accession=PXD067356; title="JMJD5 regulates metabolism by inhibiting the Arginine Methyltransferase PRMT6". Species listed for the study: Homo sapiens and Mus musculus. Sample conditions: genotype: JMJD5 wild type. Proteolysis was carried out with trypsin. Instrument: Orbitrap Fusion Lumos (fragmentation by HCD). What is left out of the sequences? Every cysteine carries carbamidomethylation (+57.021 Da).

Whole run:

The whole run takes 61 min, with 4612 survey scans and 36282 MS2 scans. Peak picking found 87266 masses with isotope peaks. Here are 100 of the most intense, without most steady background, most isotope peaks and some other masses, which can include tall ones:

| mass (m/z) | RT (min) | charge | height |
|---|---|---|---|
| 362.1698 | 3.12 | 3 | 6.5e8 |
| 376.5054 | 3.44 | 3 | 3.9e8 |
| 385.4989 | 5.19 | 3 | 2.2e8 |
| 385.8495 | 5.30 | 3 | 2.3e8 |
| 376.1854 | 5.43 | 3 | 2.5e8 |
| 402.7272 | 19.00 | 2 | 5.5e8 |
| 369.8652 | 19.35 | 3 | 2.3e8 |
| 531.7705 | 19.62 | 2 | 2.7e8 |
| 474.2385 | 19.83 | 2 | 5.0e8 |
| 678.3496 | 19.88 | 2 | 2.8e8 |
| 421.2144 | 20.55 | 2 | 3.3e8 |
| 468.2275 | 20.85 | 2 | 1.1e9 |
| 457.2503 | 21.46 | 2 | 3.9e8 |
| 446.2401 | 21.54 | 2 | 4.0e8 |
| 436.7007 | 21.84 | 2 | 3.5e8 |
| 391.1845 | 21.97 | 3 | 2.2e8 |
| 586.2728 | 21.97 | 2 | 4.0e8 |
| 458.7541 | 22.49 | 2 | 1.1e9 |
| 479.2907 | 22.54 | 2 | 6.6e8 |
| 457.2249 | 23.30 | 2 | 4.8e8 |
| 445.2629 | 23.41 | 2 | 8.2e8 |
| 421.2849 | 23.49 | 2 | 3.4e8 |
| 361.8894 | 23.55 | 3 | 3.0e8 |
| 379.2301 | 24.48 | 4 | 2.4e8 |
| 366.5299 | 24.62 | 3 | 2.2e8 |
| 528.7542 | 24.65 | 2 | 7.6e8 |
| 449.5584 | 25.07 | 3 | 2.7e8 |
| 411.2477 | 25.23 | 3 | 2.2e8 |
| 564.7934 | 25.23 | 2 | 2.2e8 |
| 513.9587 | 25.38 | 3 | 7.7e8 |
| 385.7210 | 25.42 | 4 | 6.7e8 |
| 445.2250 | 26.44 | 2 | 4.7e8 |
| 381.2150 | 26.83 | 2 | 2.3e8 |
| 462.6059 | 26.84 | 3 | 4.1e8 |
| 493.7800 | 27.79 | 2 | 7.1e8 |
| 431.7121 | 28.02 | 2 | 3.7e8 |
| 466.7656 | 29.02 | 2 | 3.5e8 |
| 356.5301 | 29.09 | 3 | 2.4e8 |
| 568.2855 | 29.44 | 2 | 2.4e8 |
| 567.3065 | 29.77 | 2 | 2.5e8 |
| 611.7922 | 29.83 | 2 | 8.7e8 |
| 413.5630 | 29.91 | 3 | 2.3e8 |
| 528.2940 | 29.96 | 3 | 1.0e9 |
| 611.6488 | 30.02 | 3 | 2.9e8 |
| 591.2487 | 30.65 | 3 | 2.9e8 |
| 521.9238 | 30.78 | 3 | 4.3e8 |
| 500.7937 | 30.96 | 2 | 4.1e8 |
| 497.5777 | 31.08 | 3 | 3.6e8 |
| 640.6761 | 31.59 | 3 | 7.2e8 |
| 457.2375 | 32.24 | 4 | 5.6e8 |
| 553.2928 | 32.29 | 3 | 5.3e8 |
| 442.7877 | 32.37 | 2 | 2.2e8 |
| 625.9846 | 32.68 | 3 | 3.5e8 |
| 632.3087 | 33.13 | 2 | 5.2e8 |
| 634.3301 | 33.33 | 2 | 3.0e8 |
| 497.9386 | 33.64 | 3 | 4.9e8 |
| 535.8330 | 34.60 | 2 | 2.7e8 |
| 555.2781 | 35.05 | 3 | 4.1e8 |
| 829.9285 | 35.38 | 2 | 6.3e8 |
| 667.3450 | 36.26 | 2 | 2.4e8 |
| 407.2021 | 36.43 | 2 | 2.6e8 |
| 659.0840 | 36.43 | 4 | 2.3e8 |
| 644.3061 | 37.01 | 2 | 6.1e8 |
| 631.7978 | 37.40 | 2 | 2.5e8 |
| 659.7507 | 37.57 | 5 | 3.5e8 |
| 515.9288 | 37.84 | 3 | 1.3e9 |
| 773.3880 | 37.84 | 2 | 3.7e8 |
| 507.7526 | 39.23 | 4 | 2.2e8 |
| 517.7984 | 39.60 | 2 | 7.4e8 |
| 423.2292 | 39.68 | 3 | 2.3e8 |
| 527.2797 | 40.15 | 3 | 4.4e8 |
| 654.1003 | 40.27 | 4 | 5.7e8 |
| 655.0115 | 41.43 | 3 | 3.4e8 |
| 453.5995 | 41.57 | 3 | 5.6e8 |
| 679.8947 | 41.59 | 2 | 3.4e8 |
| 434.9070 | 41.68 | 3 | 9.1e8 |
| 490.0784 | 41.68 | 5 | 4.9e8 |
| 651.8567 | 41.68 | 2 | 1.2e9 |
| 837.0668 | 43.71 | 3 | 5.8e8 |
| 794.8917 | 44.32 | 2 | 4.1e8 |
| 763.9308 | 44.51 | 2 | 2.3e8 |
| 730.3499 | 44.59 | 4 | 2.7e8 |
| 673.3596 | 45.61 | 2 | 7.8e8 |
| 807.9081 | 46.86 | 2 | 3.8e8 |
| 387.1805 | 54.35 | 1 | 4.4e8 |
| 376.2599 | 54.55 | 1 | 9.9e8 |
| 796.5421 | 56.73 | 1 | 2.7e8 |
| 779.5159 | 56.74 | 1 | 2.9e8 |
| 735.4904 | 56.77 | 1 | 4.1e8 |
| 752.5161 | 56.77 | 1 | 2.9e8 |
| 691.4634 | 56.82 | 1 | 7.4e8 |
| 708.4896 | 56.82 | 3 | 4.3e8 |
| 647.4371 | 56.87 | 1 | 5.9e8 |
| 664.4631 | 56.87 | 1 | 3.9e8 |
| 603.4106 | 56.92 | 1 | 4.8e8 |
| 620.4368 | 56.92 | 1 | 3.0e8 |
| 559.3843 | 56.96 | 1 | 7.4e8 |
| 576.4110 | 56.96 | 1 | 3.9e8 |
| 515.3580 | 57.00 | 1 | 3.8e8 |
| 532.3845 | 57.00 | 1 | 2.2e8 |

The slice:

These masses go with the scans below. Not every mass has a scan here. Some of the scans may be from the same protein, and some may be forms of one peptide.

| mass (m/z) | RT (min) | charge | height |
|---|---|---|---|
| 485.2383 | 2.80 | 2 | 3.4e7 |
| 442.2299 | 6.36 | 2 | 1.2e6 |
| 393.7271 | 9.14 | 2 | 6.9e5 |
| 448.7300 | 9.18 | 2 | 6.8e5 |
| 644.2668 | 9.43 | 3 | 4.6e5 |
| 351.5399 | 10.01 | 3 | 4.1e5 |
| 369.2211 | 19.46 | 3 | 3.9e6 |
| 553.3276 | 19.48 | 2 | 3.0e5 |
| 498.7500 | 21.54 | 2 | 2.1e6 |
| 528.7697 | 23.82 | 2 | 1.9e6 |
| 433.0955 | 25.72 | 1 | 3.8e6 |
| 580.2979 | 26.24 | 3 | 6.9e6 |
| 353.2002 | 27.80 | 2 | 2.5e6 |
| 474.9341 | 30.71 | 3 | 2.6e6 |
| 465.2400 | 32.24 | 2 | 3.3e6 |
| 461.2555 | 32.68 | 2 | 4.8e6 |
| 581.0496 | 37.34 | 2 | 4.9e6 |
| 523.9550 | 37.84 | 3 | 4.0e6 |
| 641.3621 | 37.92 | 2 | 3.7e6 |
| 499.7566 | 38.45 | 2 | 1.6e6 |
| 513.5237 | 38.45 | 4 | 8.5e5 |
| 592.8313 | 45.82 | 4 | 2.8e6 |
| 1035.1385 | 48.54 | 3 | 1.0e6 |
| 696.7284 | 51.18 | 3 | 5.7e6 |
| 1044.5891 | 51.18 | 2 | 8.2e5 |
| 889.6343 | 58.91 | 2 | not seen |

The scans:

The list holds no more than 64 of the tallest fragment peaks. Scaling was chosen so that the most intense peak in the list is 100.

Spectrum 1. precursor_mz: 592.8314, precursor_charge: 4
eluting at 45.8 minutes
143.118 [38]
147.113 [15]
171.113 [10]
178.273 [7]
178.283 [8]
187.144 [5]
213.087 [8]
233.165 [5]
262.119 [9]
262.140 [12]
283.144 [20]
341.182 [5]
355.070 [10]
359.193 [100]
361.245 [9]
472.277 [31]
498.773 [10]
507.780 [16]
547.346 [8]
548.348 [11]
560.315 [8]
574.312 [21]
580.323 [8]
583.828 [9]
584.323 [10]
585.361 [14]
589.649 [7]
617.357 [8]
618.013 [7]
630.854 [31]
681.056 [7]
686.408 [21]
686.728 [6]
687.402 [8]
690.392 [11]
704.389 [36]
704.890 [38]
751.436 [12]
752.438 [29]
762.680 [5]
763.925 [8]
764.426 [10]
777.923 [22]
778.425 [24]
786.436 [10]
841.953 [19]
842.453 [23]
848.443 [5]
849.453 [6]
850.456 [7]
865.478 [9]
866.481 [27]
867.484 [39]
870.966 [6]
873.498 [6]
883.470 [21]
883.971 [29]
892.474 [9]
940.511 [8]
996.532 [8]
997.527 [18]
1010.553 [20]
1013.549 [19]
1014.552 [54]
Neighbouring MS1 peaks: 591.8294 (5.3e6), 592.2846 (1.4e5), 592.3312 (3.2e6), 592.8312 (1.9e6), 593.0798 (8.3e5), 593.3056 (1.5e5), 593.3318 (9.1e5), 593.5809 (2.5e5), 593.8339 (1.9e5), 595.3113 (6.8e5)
Peptide: YFLRPPVHHLFFQTLIPDK (prob. 0.99)
Protein: SUMO-interacting motif-containing protein 1 (SIMC1, Q8NDZ2)
Peak labels: 147.113 [y1]; 213.087 [int(PD)]; 262.140 [y2]; 283.144 [a2]; 341.182 [y3-18]; 359.193 [y3]; 472.277 [y4]; 574.312 [b9^2+]; 580.323 [b4]; 585.361 [y5]; 630.854 [b10^2+]; 686.408 [y6]; 686.728 [y17^3+]; 704.389 [b11^2+]; 704.890 [b11^2+ isotope]; 777.923 [b12^2+]; 778.425 [b12^2+ isotope]; 841.953 [b13^2+]; 842.453 [b13^2+ isotope]; 873.498 [b7]; 883.470 [b14-18^2+]; 883.971 [b14-17^2+]; 892.474 [b14^2+]; 940.511 [b15-17^2+]; 1010.553 [b8]
Likely co-fragmented peptide: GIFNGFSVTLK (2+, m/z 591.83): 171.113 [b2]; 361.245 [y3]; 547.346 [y5]; 751.436 [y7]; 865.478 [y8]

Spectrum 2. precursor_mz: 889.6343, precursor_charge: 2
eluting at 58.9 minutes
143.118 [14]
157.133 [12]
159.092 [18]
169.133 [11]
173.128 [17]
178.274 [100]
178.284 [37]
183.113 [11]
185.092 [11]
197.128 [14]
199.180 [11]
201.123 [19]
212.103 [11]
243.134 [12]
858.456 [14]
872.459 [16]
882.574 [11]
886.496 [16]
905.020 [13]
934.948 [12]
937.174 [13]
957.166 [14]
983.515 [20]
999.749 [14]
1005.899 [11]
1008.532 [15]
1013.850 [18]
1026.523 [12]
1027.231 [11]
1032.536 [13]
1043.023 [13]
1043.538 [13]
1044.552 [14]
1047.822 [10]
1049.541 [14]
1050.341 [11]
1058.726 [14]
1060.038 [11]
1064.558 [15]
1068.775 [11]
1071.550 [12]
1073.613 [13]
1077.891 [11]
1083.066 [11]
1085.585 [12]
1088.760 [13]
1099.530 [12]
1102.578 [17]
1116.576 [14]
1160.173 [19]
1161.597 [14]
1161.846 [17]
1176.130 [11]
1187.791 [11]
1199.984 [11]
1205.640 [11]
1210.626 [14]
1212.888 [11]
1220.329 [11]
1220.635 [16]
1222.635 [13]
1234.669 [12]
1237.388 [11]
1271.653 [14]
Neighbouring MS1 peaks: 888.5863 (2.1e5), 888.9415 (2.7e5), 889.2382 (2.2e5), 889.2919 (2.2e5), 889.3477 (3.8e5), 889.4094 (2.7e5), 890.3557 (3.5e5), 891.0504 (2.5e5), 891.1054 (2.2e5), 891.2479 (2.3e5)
Peptide: not identified

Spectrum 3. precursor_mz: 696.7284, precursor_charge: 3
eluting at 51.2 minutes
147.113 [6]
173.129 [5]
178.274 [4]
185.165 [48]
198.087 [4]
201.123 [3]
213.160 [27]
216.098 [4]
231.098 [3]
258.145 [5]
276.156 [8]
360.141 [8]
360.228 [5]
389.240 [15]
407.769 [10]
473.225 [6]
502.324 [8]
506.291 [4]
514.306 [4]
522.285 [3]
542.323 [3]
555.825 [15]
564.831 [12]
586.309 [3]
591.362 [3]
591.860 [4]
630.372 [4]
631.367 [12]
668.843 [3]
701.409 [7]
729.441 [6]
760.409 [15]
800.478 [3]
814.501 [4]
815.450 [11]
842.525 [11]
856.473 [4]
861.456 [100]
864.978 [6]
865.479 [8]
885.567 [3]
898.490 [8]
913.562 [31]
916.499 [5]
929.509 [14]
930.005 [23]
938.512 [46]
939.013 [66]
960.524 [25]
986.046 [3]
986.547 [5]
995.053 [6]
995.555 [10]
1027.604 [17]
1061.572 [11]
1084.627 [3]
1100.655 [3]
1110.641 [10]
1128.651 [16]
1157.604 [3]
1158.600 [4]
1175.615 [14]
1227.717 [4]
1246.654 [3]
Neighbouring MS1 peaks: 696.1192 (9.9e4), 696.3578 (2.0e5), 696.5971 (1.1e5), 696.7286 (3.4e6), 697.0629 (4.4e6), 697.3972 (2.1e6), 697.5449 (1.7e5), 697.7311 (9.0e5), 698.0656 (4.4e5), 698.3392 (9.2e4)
Peptide: VLFVRNLANTVTEEILEK (prob. 0.99)
Protein: Heterogeneous nuclear ribonucleoprotein Q (SYNCRIP, O60506)
Peak labels: 147.113 [y1]; 173.129 [int(TV-28)]; 185.165 [a2]; 198.087 [int(NT-18)]; 201.123 [int(TV)]; 213.160 [b2]; 216.098 [int(NT)]; 231.098 [int(TE)]; 258.145 [y2-18]; 276.156 [y2]; 360.141 [int(TEE)]; 360.228 [b3]; 389.240 [y3]; 473.225 [int(TEEI)]; 502.324 [y4]; 514.306 [b9^2+]; 522.285 [y9-18^2+]; 555.825 [b10-18^2+]; 564.831 [b10^2+]; 631.367 [y5]; 729.441 [b6]; 760.409 [y6]; 815.450 [y14^2+]; 842.525 [b7]; 856.473 [y15-17^2+]; 861.456 [y7]; 864.978 [y15^2+]; 865.479 [y15^2+ isotope]; 885.567 [a8]; 913.562 [b8]; 929.509 [y16-18^2+]; 930.005 [y16-17^2+]; 938.512 [y16^2+]; 939.013 [y16^2+ isotope]; 960.524 [y8]; 986.046 [y17-18^2+]; 986.547 [y17-17^2+]; 995.053 [y17^2+]; 995.555 [y17^2+ isotope]; 1027.604 [b9]; 1061.572 [y9]; 1100.655 [a10]; 1110.641 [b10-18]; 1128.651 [b10]; 1157.604 [y10-18]; 1158.600 [y10-17]; 1175.615 [y10]; 1227.717 [b11]; 1246.654 [y11]

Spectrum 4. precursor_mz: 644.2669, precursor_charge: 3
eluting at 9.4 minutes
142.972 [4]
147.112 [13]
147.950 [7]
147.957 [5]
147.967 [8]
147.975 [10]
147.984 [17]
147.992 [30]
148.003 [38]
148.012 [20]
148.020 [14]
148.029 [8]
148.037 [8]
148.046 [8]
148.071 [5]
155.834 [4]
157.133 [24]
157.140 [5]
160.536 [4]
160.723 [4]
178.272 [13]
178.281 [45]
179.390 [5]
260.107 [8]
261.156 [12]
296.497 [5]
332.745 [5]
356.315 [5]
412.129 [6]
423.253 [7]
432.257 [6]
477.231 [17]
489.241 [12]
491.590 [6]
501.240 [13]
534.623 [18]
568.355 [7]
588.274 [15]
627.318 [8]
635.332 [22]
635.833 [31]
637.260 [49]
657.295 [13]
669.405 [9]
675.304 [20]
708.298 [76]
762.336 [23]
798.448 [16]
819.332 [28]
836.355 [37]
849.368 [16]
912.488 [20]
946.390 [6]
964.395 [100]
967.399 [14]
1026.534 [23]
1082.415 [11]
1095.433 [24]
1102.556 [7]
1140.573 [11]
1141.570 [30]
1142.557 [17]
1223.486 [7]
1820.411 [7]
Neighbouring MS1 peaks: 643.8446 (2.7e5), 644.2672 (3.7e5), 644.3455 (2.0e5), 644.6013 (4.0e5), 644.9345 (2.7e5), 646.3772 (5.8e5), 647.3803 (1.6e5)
Peptide: RQTDSSSSDMQACSQDK (prob. 0.99)
Protein: Centrosome-associated protein 350 (CEP350, Q5VT06)
Peak labels: 147.112 [y1]; 260.107 [int(MQ)]; 477.231 [y4]; 501.240 [b4]; 588.274 [b5]; 637.260 [y5]; 657.295 [b6-18]; 675.304 [b6]; 708.298 [y6]; 762.336 [b7]; 819.332 [y7-17]; 836.355 [y7]; 849.368 [b8]; 946.390 [b9-18]; 964.395 [b9]; 967.399 [y8]; 1082.415 [y9]; 1095.433 [b10]; 1223.486 [b11]

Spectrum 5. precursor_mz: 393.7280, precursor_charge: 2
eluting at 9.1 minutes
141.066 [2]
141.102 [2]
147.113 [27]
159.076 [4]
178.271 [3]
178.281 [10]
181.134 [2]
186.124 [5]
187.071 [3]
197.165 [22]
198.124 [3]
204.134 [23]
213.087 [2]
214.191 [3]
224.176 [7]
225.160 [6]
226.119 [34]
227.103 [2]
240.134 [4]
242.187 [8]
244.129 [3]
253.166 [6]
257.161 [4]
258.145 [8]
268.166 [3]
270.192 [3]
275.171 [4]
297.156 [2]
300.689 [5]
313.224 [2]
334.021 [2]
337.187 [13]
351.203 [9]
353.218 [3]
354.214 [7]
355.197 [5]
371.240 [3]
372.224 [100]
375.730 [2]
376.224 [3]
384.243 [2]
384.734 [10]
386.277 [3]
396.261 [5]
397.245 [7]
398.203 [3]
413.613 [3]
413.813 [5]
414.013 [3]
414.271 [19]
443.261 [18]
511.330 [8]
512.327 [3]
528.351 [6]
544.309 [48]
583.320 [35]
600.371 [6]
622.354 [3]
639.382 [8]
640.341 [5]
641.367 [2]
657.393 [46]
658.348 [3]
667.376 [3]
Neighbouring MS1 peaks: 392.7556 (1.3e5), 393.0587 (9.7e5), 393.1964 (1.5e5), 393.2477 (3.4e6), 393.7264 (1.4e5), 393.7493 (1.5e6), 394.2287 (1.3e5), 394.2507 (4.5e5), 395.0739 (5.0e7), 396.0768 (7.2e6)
Peptide: IRTPDGK (prob. 0.95)
Protein: Centrosome-associated protein 350 (CEP350, Q5VT06)
Peak labels: 147.113 [y1]; 186.124 [y2-18]; 204.134 [y2]; 253.166 [b2-17]; 270.192 [b2]; 337.187 [y6^2+]; 354.214 [b3-17]; 371.240 [b3]; 398.203 [y4-18]; 583.320 [b5]; 640.341 [b6]
Likely co-fragmented peptide: KLTAPQK (2+, m/z 393.25): 242.187 [b2]; 275.171 [y2]; 372.224 [y3]; 414.271 [b4]; 443.261 [y4]; 544.309 [y5]; 639.382 [b6]; 657.393 [y6]

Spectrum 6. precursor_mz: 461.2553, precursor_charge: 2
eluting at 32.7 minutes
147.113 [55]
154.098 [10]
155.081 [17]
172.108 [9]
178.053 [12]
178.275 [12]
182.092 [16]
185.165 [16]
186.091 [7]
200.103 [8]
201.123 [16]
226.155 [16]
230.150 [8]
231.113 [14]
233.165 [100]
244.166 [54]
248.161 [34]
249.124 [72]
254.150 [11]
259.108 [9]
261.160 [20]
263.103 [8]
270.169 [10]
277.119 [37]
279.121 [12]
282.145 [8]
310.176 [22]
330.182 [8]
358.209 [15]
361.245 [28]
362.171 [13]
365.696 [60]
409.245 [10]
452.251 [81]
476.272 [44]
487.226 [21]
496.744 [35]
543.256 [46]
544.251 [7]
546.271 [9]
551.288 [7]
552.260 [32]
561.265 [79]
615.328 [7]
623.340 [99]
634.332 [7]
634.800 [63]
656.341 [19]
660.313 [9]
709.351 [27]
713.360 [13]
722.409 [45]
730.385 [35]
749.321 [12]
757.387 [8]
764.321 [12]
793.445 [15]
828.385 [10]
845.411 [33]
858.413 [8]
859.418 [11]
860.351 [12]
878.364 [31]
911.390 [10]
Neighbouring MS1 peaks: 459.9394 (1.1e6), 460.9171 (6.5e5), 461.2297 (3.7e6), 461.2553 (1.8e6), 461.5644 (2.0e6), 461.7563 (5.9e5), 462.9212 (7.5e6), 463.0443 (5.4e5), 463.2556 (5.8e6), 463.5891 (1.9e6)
Peptide: QAVFDLTK (prob. 0.99)
Protein: Centrosome-associated protein 350 (CEP350, Q5VT06)
Peak labels: 147.113 [y1]; 172.108 [a2]; 182.092 [b2-18]; 200.103 [b2]; 230.150 [y2-18]; 248.161 [y2]; 282.145 [b3-17]; 361.245 [y3]; 362.171 [int(VFD)]; 452.251 [prec-18^2+]; 476.272 [y4]; 543.256 [b5-18]; 561.265 [b5]; 623.340 [y5]; 656.341 [b6-18]; 722.409 [y6]; 757.387 [b7-18]; 793.445 [y7]

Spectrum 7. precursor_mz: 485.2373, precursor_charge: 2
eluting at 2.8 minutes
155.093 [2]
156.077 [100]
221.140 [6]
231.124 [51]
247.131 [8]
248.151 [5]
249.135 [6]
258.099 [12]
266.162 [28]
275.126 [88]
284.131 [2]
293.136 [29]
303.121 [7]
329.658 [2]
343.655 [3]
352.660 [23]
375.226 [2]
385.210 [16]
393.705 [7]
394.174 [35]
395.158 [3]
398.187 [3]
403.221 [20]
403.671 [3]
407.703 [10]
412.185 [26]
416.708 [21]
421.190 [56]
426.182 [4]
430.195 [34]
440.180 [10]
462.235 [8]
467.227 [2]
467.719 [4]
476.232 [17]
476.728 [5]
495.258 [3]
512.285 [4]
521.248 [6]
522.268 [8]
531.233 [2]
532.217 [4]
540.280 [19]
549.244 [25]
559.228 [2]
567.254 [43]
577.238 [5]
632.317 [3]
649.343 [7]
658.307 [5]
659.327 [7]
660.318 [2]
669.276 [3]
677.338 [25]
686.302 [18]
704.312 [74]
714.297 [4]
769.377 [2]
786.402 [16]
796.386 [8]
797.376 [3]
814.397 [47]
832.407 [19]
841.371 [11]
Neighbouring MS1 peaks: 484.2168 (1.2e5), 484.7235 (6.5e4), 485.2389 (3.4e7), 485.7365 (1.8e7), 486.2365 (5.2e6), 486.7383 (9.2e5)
Peptide: KHHHHHH (prob. 0.99)
Protein: ScFv B8E5 protein (scFv B8E5, Q6KB05, Mus musculus) (or a close relative)
Peak labels: 156.077 [y1]; 248.151 [b2-18]; 249.135 [b2-17]; 266.162 [b2]; 275.126 [y2-18]; 284.131 [y4^2+]; 293.136 [y2]; 352.660 [y5^2+]; 375.226 [a3]; 385.210 [b3-18]; 403.221 [b3]; 407.703 [b6^2+]; 412.185 [y3-18]; 421.190 [y6^2+]; 430.195 [y3]; 476.232 [prec-18^2+]; 476.728 [prec-17^2+]; 512.285 [a4]; 522.268 [b4-18]; 540.280 [b4]; 549.244 [y4-18]; 567.254 [y4]; 649.343 [a5]; 659.327 [b5-18]; 660.318 [b5-17]; 677.338 [b5]; 704.312 [y5]; 786.402 [a6]; 796.386 [b6-18]; 797.376 [b6-17]; 814.397 [b6]; 841.371 [y6]

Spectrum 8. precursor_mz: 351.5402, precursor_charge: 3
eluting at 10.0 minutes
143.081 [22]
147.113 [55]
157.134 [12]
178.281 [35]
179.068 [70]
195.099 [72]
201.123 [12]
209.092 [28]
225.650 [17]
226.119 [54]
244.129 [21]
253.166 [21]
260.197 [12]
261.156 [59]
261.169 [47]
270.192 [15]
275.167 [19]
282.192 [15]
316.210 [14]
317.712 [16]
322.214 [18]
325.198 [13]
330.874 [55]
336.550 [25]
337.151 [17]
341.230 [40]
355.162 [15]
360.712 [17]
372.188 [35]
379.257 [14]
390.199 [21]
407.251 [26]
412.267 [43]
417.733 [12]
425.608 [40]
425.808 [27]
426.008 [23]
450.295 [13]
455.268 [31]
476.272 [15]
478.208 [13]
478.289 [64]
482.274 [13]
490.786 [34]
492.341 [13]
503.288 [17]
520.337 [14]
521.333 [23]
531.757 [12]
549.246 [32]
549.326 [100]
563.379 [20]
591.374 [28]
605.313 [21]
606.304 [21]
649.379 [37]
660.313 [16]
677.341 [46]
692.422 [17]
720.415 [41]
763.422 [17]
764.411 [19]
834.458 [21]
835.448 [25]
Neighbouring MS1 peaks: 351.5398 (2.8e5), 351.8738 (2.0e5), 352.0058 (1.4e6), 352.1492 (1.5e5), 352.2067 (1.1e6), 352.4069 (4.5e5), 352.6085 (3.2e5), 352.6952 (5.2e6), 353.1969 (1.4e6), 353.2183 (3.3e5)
Peptide: AALRHIENK at M+1 (prob. 0.99)
Protein: Centrosome-associated protein 350 (CEP350, Q5VT06)
Peak labels: 143.081 [b2]; 147.113 [y1]; 244.129 [y2-17]; 261.156 [y2]; 275.167 [b5^2+]; 341.230 [int(ALR)]; 372.188 [y3-18]; 390.199 [y3]; 407.251 [int(LRH)]; 412.267 [b4]; 455.268 [y7^2+]; 478.289 [int(ALRH)]; 482.274 [y8-17^2+]; 490.786 [y8^2+]; 503.288 [y4]; 520.337 [int(LRHI)]; 521.333 [a5]; 549.326 [b5]

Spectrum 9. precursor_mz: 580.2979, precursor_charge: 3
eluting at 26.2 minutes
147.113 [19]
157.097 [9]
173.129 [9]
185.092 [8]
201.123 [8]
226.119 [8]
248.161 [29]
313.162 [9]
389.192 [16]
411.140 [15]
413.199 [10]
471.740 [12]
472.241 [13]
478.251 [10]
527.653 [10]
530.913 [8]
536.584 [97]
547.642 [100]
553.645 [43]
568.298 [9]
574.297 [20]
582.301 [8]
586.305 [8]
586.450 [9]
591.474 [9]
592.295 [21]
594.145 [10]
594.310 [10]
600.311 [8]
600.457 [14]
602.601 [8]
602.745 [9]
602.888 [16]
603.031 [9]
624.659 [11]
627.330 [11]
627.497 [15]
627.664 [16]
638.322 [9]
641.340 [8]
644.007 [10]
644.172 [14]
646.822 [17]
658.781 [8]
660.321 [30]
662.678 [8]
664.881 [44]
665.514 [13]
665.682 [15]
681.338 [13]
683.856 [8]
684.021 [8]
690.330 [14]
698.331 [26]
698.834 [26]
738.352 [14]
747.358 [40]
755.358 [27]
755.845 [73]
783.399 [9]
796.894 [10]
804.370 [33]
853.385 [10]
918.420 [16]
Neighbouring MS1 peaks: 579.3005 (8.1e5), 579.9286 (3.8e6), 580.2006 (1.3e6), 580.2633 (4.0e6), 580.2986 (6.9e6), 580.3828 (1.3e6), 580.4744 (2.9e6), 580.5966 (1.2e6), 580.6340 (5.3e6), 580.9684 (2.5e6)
Peptide: SRS(ph)PLRATTLESNVK (prob. 0.70); S(ph)RSPLRATTLESNVK (prob. 0.25)
Same sequence; the site is what is uncertain.
Protein: Centrosome-associated protein 350 (CEP350, Q5VT06)
Peak labels under the best match: 147.113 [y1]; 313.162 [b3-98]; 389.192 [b6^2+]; 411.140 [b3]; 547.642 [prec-98^3+]; 574.297 [prec-18^3+]; 582.301 [b10^2+]; 646.822 [b11^2+]; 664.881 [y12^2+]; 681.338 [b12-18^2+]; 738.352 [b13-18^2+]; 747.358 [b13^2+]; 796.894 [b14^2+]

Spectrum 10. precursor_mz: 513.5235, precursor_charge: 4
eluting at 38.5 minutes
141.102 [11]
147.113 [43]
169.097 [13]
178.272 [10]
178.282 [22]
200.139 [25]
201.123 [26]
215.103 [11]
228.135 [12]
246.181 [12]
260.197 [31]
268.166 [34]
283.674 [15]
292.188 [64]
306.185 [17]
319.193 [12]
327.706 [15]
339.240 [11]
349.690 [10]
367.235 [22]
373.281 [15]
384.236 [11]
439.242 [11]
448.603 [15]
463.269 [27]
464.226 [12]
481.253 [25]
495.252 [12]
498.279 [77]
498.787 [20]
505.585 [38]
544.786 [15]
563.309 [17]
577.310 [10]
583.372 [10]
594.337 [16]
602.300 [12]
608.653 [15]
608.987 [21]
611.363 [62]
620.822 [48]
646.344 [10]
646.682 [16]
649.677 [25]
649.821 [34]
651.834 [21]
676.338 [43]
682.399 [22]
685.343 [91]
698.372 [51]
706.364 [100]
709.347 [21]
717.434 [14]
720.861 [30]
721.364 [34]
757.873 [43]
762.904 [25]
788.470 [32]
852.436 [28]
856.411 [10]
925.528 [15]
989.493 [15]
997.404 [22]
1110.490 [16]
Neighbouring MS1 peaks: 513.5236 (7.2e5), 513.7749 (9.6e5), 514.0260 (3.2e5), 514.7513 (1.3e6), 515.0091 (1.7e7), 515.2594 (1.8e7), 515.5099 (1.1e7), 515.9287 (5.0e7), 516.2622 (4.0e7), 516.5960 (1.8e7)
Peptide: NLRNLAEDEAHACAILIK (prob. 0.99)
Protein: Lethal(2) giant larvae protein homolog 1 (LLGL1, Q15334)
Peak labels: 147.113 [y1]; 200.139 [a2]; 228.135 [b2]; 260.197 [y2]; 306.185 [b5^2+]; 373.281 [y3]; 384.236 [b3]; 463.269 [y8^2+]; 481.253 [b4-17]; 498.279 [b4]; 498.787 [y9^2+]; 563.309 [y10^2+]; 583.372 [a5]; 594.337 [b5-17]; 608.653 [y16^3+]; 608.987 [y16^3+ isotope]; 611.363 [b5]; 620.822 [y11^2+]; 646.344 [y17^3+]; 646.682 [y17^3+ isotope]; 676.338 [y12-18^2+]; 682.399 [b6]; 685.343 [y12^2+]; 717.434 [y6]; 720.861 [y13^2+]; 721.364 [y13^2+ isotope]; 788.470 [y7]; 925.528 [y8]

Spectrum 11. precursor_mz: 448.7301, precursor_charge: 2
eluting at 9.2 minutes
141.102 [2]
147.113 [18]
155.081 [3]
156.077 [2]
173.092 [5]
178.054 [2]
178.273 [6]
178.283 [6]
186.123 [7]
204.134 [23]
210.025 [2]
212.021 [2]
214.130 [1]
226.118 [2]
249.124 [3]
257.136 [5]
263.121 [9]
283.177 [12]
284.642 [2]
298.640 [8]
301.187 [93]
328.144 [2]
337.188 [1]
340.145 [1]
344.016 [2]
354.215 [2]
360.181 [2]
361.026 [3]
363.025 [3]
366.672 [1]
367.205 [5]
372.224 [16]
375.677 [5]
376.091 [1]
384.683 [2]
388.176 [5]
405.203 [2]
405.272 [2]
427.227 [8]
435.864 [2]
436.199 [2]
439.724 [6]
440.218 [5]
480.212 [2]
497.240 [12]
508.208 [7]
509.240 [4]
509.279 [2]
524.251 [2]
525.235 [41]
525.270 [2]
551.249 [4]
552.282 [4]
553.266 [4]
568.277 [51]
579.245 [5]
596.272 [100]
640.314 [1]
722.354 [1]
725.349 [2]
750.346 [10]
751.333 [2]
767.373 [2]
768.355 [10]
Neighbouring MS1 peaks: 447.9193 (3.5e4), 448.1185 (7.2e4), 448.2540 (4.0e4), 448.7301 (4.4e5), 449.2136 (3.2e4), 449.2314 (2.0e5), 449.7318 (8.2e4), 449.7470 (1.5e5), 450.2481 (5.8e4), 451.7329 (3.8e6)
Peptide: (carb)-GRMHAPGK (prob. 0.85); something else (prob. 0.15)
Protein: Small ribosomal subunit protein uS15 (RPS13, P62277)
Peak labels: 147.113 [y1]; 155.081 [int(PG)]; 186.123 [y2-18]; 204.134 [y2]; 226.118 [int(APG)]; 257.136 [b2]; 263.121 [b4^2+]; 283.177 [y3-18]; 298.640 [b5^2+]; 301.187 [y3]; 340.145 [int(MHA)]; 354.215 [y4-18]; 360.181 [a3]; 366.672 [b7-18^2+]; 372.224 [y4]; 375.677 [b7^2+]; 388.176 [b3]; 439.724 [prec-18^2+]; 440.218 [prec-17^2+]; 497.240 [a4]; 508.208 [b4-17]; 509.279 [y5]; 525.235 [b4]; 568.277 [a5]; 579.245 [b5-17]; 596.272 [b5]; 722.354 [a7]; 750.346 [b7]

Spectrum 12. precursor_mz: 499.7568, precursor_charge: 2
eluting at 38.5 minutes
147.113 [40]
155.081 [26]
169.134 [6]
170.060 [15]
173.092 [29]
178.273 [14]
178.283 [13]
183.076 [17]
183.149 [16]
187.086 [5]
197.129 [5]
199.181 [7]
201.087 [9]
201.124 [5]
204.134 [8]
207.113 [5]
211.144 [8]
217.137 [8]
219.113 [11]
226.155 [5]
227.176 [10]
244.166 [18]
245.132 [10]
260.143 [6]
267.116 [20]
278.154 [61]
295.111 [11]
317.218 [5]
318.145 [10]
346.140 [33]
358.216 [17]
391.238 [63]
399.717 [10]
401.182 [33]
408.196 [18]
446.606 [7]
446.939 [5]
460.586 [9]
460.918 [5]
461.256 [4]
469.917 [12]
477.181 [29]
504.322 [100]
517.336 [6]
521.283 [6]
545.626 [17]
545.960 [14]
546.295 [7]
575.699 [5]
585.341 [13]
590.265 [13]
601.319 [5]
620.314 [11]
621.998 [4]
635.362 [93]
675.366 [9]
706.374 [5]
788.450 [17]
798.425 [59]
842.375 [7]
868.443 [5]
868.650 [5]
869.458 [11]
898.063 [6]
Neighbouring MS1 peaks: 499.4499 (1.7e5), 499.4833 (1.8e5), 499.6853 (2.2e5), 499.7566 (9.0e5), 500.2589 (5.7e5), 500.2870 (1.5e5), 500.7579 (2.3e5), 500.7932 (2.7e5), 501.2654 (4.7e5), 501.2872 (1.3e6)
Peptide: EAYMLLMK (prob. 0.99)
Protein: SUMO-interacting motif-containing protein 1 (SIMC1, Q8NDZ2)
Peak labels: 147.113 [y1]; 173.092 [a2]; 183.076 [b2-18]; 199.181 [int(LL-28)]; 201.087 [b2]; 217.137 [int(ML-28)]; 227.176 [int(LL)]; 245.132 [int(ML)]; 260.143 [y2-18]; 267.116 [int(YM-28)]; 278.154 [y2]; 295.111 [int(YM)]; 346.140 [b3-18]; 358.216 [int(MLL)]; 391.238 [y3]; 399.717 [y6^2+]; 408.196 [int(YML)]; 477.181 [b4-18]; 504.322 [y4]; 521.283 [int(YMLL)]; 590.265 [b5-18]; 635.362 [y5]; 798.425 [y6]; 869.458 [y7]

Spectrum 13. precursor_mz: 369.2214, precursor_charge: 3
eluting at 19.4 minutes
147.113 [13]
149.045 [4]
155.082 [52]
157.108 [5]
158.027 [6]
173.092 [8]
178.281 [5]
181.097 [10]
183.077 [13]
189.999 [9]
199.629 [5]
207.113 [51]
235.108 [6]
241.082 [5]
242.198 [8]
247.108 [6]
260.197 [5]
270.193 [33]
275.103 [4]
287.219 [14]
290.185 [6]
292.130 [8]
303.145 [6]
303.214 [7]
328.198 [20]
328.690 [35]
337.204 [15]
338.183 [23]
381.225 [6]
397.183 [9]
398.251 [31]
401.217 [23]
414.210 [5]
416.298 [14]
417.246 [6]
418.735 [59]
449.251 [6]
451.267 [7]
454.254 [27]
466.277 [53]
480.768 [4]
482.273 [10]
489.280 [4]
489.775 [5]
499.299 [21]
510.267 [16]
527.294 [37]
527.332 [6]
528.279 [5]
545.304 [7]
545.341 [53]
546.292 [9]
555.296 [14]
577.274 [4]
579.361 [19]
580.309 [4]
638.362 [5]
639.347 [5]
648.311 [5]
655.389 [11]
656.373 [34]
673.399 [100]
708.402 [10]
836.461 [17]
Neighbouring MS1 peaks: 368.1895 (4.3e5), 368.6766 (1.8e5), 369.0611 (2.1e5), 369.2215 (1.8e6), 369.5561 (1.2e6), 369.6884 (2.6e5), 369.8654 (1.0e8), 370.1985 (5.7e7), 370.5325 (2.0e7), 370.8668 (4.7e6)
Peptide: RLQELYRK (prob. 0.99)
Protein: Centrosome-associated protein 350 (CEP350, Q5VT06)
Peak labels: 147.113 [y1]; 199.629 [b3^2+]; 242.198 [a2]; 270.193 [b2]; 290.185 [y4^2+]; 303.214 [y2]; 381.225 [b3-17]; 398.251 [b3]; 418.735 [y6^2+]; 449.251 [y3-17]; 466.277 [y3]; 499.299 [a4]; 510.267 [b4-17]; 527.294 [b4]; 579.361 [y4]; 708.402 [y5]; 836.461 [y6]

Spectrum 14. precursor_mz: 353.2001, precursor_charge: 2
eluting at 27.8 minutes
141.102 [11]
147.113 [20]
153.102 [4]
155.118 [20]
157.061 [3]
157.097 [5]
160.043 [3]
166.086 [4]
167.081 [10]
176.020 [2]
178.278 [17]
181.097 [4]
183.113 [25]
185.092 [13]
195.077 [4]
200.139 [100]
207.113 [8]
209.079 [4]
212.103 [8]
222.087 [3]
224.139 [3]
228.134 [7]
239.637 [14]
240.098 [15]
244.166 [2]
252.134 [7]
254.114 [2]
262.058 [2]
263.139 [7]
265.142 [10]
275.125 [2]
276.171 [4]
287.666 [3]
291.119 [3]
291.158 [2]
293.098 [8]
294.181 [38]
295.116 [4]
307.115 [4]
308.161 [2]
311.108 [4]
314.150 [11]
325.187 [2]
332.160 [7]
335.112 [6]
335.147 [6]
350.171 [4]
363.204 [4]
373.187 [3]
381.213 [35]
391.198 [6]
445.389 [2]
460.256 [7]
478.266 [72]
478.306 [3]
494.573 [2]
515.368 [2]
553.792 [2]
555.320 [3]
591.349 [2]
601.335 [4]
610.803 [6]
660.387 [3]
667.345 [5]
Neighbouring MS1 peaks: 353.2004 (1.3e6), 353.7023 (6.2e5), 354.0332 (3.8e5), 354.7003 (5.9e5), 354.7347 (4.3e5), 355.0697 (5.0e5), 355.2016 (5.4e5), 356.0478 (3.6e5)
Peptide: AVGPSFK (prob. 0.70); something else (prob. 0.30)
Protein: Ectonucleotide pyrophosphatase/phosphodiesterase family member 7 (Enpp7, Q3TIW9, Mus musculus), if the peptide is right
Peak labels: 147.113 [y1]; 153.102 [b2-18]; 157.097 [int(VG)]; 167.081 [int(PS-18)]; 185.092 [int(PS)]; 200.139 [a3]; 228.134 [b3]; 239.637 [y4^2+]; 276.171 [y2-18]; 294.181 [y2]; 314.150 [int(PSF-18)]; 325.187 [b4]; 332.160 [int(PSF)]; 363.204 [y3-18]; 381.213 [y3]; 460.256 [y4-18]; 478.266 [y4]

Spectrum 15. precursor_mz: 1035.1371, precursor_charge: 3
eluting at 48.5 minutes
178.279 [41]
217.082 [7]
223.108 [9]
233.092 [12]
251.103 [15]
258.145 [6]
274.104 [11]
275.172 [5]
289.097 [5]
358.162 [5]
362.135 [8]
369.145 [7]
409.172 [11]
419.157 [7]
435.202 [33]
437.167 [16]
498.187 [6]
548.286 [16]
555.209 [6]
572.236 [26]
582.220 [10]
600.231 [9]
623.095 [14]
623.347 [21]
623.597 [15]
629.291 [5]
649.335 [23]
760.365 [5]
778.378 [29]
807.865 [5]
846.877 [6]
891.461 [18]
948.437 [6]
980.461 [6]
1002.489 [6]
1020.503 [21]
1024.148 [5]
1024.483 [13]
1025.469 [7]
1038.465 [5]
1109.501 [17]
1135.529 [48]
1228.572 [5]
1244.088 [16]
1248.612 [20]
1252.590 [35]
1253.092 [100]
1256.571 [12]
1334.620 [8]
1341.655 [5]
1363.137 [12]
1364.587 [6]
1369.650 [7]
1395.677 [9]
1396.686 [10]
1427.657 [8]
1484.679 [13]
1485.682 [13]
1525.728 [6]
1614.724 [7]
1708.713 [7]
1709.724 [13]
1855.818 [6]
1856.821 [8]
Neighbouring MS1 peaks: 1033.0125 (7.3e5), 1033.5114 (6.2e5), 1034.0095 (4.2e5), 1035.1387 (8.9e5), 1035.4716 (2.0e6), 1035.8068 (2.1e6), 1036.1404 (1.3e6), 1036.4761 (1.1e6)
Peptide: YSEGYPGQRYYGGTEFIDELETLCQK (prob. 0.99)
Protein: Serine hydroxymethyltransferase, cytosolic (SHMT1, P34896)
Peak labels: 217.082 [int(SE)]; 223.108 [a2]; 233.092 [b2-18]; 251.103 [b2]; 258.145 [y2-17]; 274.104 [int(SEG)]; 275.172 [y2]; 289.097 [int(CQ)]; 358.162 [int(IDE)]; 362.135 [b3-18]; 409.172 [a4]; 419.157 [b4-18]; 435.202 [y3]; 437.167 [b4]; 548.286 [y4]; 572.236 [a5]; 582.220 [b5-18]; 600.231 [b5]; 649.335 [y5]; 760.365 [y6-18]; 778.378 [y6]; 891.461 [y7]; 1002.489 [y8-18]; 1020.503 [y8]; 1038.465 [b9]; 1135.529 [y9]; 1244.088 [y21-17^2+]; 1248.612 [y10]; 1252.590 [y21^2+]; 1253.092 [y21^2+ isotope]; 1364.587 [b11]; 1395.677 [y11]; 1396.686 [y11 isotope]; 1708.713 [b15]; 1709.724 [b15 isotope]

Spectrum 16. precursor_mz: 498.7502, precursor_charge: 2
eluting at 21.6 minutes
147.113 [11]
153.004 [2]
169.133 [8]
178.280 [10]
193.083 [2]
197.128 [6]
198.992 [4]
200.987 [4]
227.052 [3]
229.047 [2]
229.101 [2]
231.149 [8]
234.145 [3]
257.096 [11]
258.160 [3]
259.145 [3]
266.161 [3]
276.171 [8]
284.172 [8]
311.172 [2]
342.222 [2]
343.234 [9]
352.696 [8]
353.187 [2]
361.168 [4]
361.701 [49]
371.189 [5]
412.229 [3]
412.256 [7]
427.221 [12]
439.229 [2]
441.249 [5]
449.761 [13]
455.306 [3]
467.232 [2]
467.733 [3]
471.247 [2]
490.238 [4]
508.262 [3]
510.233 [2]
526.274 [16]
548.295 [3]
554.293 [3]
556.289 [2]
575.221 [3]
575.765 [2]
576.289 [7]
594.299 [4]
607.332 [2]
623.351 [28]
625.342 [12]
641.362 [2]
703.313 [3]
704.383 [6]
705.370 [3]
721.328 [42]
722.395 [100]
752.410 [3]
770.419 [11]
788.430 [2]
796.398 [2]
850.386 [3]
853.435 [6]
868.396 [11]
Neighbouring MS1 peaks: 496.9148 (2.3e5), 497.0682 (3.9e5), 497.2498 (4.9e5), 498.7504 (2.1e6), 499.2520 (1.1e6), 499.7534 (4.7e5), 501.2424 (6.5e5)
Peptide: (ac)-TMPVNGAHK (prob. 0.99)
Protein: Serine hydroxymethyltransferase, cytosolic (SHMT1, P34896)
Peak labels: 147.113 [y1]; 169.133 [int(PV-28)]; 197.128 [int(PV)]; 229.101 [int(MP)]; 257.096 [b2-18]; 266.161 [y2-18]; 284.172 [y2]; 311.172 [int(PVN)]; 353.187 [y7-17^2+]; 361.701 [y7^2+]; 412.229 [y4]; 427.221 [y8^2+]; 439.229 [int(PVNGA)]; 490.238 [prec-17^2+]; 526.274 [y5]; 576.289 [int(PVNGAH)]; 625.342 [y6]; 705.370 [y7-17]; 722.395 [y7]; 850.386 [b8]; 853.435 [y8]

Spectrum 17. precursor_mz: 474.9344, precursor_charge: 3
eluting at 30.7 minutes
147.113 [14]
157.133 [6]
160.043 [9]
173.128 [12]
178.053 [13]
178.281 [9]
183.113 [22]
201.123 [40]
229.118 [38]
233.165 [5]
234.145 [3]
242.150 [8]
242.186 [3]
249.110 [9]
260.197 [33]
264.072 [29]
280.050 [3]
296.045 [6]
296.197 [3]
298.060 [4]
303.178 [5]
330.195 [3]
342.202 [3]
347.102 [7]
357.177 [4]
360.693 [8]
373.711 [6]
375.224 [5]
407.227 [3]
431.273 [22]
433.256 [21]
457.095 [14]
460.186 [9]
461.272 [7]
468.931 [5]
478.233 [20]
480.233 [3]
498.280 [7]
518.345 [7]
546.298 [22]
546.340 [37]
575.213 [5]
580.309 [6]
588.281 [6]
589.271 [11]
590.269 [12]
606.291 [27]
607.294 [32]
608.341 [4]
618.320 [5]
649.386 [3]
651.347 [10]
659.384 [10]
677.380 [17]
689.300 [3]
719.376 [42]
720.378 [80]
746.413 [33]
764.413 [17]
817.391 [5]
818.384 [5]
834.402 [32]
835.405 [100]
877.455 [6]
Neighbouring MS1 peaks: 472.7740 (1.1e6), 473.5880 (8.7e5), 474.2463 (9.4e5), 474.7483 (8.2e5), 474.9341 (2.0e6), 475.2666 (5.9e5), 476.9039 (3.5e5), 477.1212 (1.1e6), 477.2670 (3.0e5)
Peptide: RYLLMSIDQRK (prob. 0.99)
Protein: Small ribosomal subunit protein uS15m (MRPS15, P82914)
Peak labels: 147.113 [y1]; 330.195 [y5^2+]; 357.177 [int(IDQ)]; 373.711 [y6^2+]; 431.273 [y3]; 433.256 [b3]; 468.931 [prec-18^3+]; 518.345 [a4]; 546.298 [y4]; 546.340 [b4]; 649.386 [a5]; 659.384 [y5]; 677.380 [b5]; 746.413 [y6]; 764.413 [b6]; 877.455 [y7]

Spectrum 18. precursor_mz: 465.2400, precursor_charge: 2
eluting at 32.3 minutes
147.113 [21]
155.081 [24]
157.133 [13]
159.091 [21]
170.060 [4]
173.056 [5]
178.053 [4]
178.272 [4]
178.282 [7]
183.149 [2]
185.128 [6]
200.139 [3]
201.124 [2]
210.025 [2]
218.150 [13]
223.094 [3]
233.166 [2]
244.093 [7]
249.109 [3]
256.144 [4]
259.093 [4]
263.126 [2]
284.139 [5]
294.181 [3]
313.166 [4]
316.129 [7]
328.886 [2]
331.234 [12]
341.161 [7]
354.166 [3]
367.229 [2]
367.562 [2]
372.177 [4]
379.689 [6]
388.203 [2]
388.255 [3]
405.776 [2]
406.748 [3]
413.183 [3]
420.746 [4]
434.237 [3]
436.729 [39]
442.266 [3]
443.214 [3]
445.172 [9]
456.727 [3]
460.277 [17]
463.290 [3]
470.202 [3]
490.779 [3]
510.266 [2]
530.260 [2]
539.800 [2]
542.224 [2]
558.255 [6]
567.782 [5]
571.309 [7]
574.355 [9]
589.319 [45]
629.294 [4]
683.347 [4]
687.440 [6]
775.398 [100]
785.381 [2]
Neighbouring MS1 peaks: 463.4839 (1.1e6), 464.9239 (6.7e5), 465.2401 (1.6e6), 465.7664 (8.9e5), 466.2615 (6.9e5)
Peptide: GPWEELAK (prob. 0.99)
Protein: Centrosome-associated protein 350 (CEP350, Q5VT06)
Peak labels: 147.113 [y1]; 155.081 [b2]; 157.133 [int(LA-28)]; 159.091 [immonium W]; 185.128 [int(LA)]; 200.139 [y2-18]; 201.124 [y2-17]; 218.150 [y2]; 256.144 [int(PW-28)]; 259.093 [int(EE)]; 284.139 [int(PW)]; 313.166 [a3]; 316.129 [int(WE)]; 331.234 [y3]; 341.161 [b3]; 354.166 [int(EEL-18)]; 372.177 [int(EEL)]; 379.689 [y6-17^2+]; 388.203 [y6^2+]; 413.183 [int(PWE)]; 436.729 [y7^2+]; 442.266 [y4-18]; 443.214 [int(EELA)]; 445.172 [int(WEE)]; 456.727 [prec-17^2+]; 460.277 [y4]; 470.202 [b4]; 542.224 [int(PWEE)]; 558.255 [int(WEEL)]; 571.309 [y5-18]; 589.319 [y5]; 775.398 [y6]

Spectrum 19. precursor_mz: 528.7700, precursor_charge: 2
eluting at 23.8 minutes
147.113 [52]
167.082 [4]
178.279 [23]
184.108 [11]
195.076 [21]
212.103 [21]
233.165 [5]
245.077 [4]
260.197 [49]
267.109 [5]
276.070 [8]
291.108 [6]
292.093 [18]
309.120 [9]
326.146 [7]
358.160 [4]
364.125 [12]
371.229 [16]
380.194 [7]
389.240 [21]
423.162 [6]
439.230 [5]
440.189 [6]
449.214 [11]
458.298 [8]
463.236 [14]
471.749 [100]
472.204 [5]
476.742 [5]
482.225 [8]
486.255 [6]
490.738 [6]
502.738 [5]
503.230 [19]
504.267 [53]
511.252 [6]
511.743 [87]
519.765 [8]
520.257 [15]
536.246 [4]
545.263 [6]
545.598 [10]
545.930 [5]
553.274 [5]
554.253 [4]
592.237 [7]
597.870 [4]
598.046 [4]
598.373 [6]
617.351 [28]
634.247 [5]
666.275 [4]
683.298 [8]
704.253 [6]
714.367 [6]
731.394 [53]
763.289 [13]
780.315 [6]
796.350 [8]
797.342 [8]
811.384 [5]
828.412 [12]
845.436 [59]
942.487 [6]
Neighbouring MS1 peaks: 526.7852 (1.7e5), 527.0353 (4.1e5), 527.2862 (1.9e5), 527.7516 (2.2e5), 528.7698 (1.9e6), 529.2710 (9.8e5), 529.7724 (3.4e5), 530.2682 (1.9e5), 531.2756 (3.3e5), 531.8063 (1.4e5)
Peptide: NPNNLDEIK (prob. 0.99)
Protein: Centrosome-associated protein 350 (CEP350, Q5VT06)
Peak labels: 147.113 [y1]; 184.108 [a2]; 195.076 [b2-17]; 212.103 [b2]; 245.077 [int(DE)]; 260.197 [y2]; 309.120 [b3-17]; 326.146 [b3]; 358.160 [int(LDE)]; 371.229 [y3-18]; 389.240 [y3]; 423.162 [b4-17]; 439.230 [int(PNNL)]; 440.189 [b4]; 463.236 [y8-17^2+]; 471.749 [y8^2+]; 472.204 [int(NLDE)]; 486.255 [y4-18]; 504.267 [y4]; 519.765 [prec-18^2+]; 520.257 [prec-17^2+]; 536.246 [b5-17]; 553.274 [b5]; 554.253 [int(PNNLD)]; 617.351 [y5]; 683.298 [int(PNNLDE)]; 714.367 [y6-17]; 731.394 [y6]; 780.315 [b7-17]; 797.342 [b7]; 828.412 [y7-17]; 845.436 [y7]; 942.487 [y8]

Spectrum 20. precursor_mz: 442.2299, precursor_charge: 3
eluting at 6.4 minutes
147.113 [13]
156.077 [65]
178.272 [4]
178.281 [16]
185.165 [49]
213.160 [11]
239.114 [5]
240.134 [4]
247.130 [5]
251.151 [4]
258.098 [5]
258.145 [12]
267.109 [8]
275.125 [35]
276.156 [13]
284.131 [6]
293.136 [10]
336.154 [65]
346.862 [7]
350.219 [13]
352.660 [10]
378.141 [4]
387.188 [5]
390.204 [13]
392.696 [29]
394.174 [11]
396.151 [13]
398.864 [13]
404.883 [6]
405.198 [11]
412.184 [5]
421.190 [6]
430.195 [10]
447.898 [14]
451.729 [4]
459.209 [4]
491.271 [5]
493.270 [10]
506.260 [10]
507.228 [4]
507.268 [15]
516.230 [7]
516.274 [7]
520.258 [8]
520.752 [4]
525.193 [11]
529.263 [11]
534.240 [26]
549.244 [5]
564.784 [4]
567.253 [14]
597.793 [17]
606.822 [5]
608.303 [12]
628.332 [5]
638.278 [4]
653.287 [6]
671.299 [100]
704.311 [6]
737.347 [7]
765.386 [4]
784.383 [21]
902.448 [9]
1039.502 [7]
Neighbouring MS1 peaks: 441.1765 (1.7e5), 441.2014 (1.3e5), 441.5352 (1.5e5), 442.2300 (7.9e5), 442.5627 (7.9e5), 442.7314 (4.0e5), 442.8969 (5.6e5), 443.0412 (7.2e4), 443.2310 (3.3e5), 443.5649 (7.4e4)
Compared with scan 7, the neutral mass is about 355.21 Da heavier. Shared peaks include scan 7's y1, y2, y3, y4, y4^2+, y5, y5^2+ and y6^2+.
Peptide: LEIKHHHHHH (prob. 0.95)
Protein: ScFv B8E5 protein (scFv B8E5, Q6KB05, Mus musculus)
Peak labels: 156.077 [y1]; 275.125 [y2-18]; 284.131 [y4^2+]; 293.136 [y2]; 352.660 [y5^2+]; 412.184 [y3-18]; 421.190 [y6^2+]; 430.195 [y3]; 549.244 [y4-18]; 567.253 [y4]; 597.793 [y9-17^2+]; 704.311 [y5]
Likely co-fragmented peptide: VLHEEEK (2+, m/z 442.23): 147.113 [y1]; 213.160 [b2]; 276.156 [y2]; 350.219 [b3]; 405.198 [y3]; 534.240 [y4]; 608.303 [b5]; 671.299 [y5]; 737.347 [b6]; 784.383 [y6]

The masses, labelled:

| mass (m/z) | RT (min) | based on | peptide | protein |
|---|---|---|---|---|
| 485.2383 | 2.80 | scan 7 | KHHHHHH | scFv B8E5 (or a close relative) |
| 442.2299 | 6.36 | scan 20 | LEIKHHHHHH | scFv B8E5 |
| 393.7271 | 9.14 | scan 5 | IRTPDGK | CEP350 |
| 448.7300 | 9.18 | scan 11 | (carb)-GRMHAPGK | RPS13 |
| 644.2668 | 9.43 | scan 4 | RQTDSSSSDMQACSQDK | CEP350 |
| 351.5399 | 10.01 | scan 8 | AALRHIENK at M+1 | CEP350 |
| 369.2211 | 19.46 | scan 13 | RLQELYRK | CEP350 |
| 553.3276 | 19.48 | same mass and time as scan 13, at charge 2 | RLQELYRK | CEP350 |
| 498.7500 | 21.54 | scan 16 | (ac)-TMPVNGAHK | SHMT1 |
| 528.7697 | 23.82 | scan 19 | NPNNLDEIK | CEP350 |
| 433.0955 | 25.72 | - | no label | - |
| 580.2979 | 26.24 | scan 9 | SRS(ph)PLRATTLESNVK (site uncertain) | CEP350 |
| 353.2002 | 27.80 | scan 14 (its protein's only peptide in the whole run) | AVGPSFK (uncertain) | Enpp7, if the peptide is right (rests on one peptide) |
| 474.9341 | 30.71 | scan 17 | RYLLMSIDQRK | MRPS15 |
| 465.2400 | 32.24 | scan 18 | GPWEELAK | CEP350 |
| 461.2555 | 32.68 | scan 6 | QAVFDLTK | CEP350 |
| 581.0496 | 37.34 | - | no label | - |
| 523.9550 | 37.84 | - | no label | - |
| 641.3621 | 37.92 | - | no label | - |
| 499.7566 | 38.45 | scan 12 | EAYMLLMK | SIMC1 |
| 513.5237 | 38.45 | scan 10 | NLRNLAEDEAHACAILIK | LLGL1 |
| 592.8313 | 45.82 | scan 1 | YFLRPPVHHLFFQTLIPDK | SIMC1 |
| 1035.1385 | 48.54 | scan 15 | YSEGYPGQRYYGGTEFIDELETLCQK | SHMT1 |
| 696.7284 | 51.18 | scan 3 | VLFVRNLANTVTEEILEK | SYNCRIP |
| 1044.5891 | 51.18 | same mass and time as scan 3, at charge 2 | VLFVRNLANTVTEEILEK | SYNCRIP |
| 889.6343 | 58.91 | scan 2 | no label | - |

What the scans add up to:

- Scans 1 and 12: 2 peptides of SUMO-interacting motif-containing protein 1 (SIMC1, Q8NDZ2). These scans cover residues 436-454 and 526-533 of its 872 residues.
- Scans 4, 5, 6, 8, 9, 13, 18 and 19: 8 peptides of Centrosome-associated protein 350 (CEP350, Q5VT06). These scans cover residues 39-47, 103-117, 348-354, 628-635, 954-970, 1052-1059, 2973-2980 and 3014-3022 of its 3117 residues.
- Scans 7 and 20: 2 peptides of ScFv B8E5 protein (scFv B8E5, Q6KB05, Mus musculus). These scans cover residues 246-255 of its 255 residues. 1 of the peptides could also come from a close relative.
- Scans 15 and 16: 2 peptides of Serine hydroxymethyltransferase, cytosolic (SHMT1, P34896). These scans cover residues 2-10 and 73-98 of its 483 residues.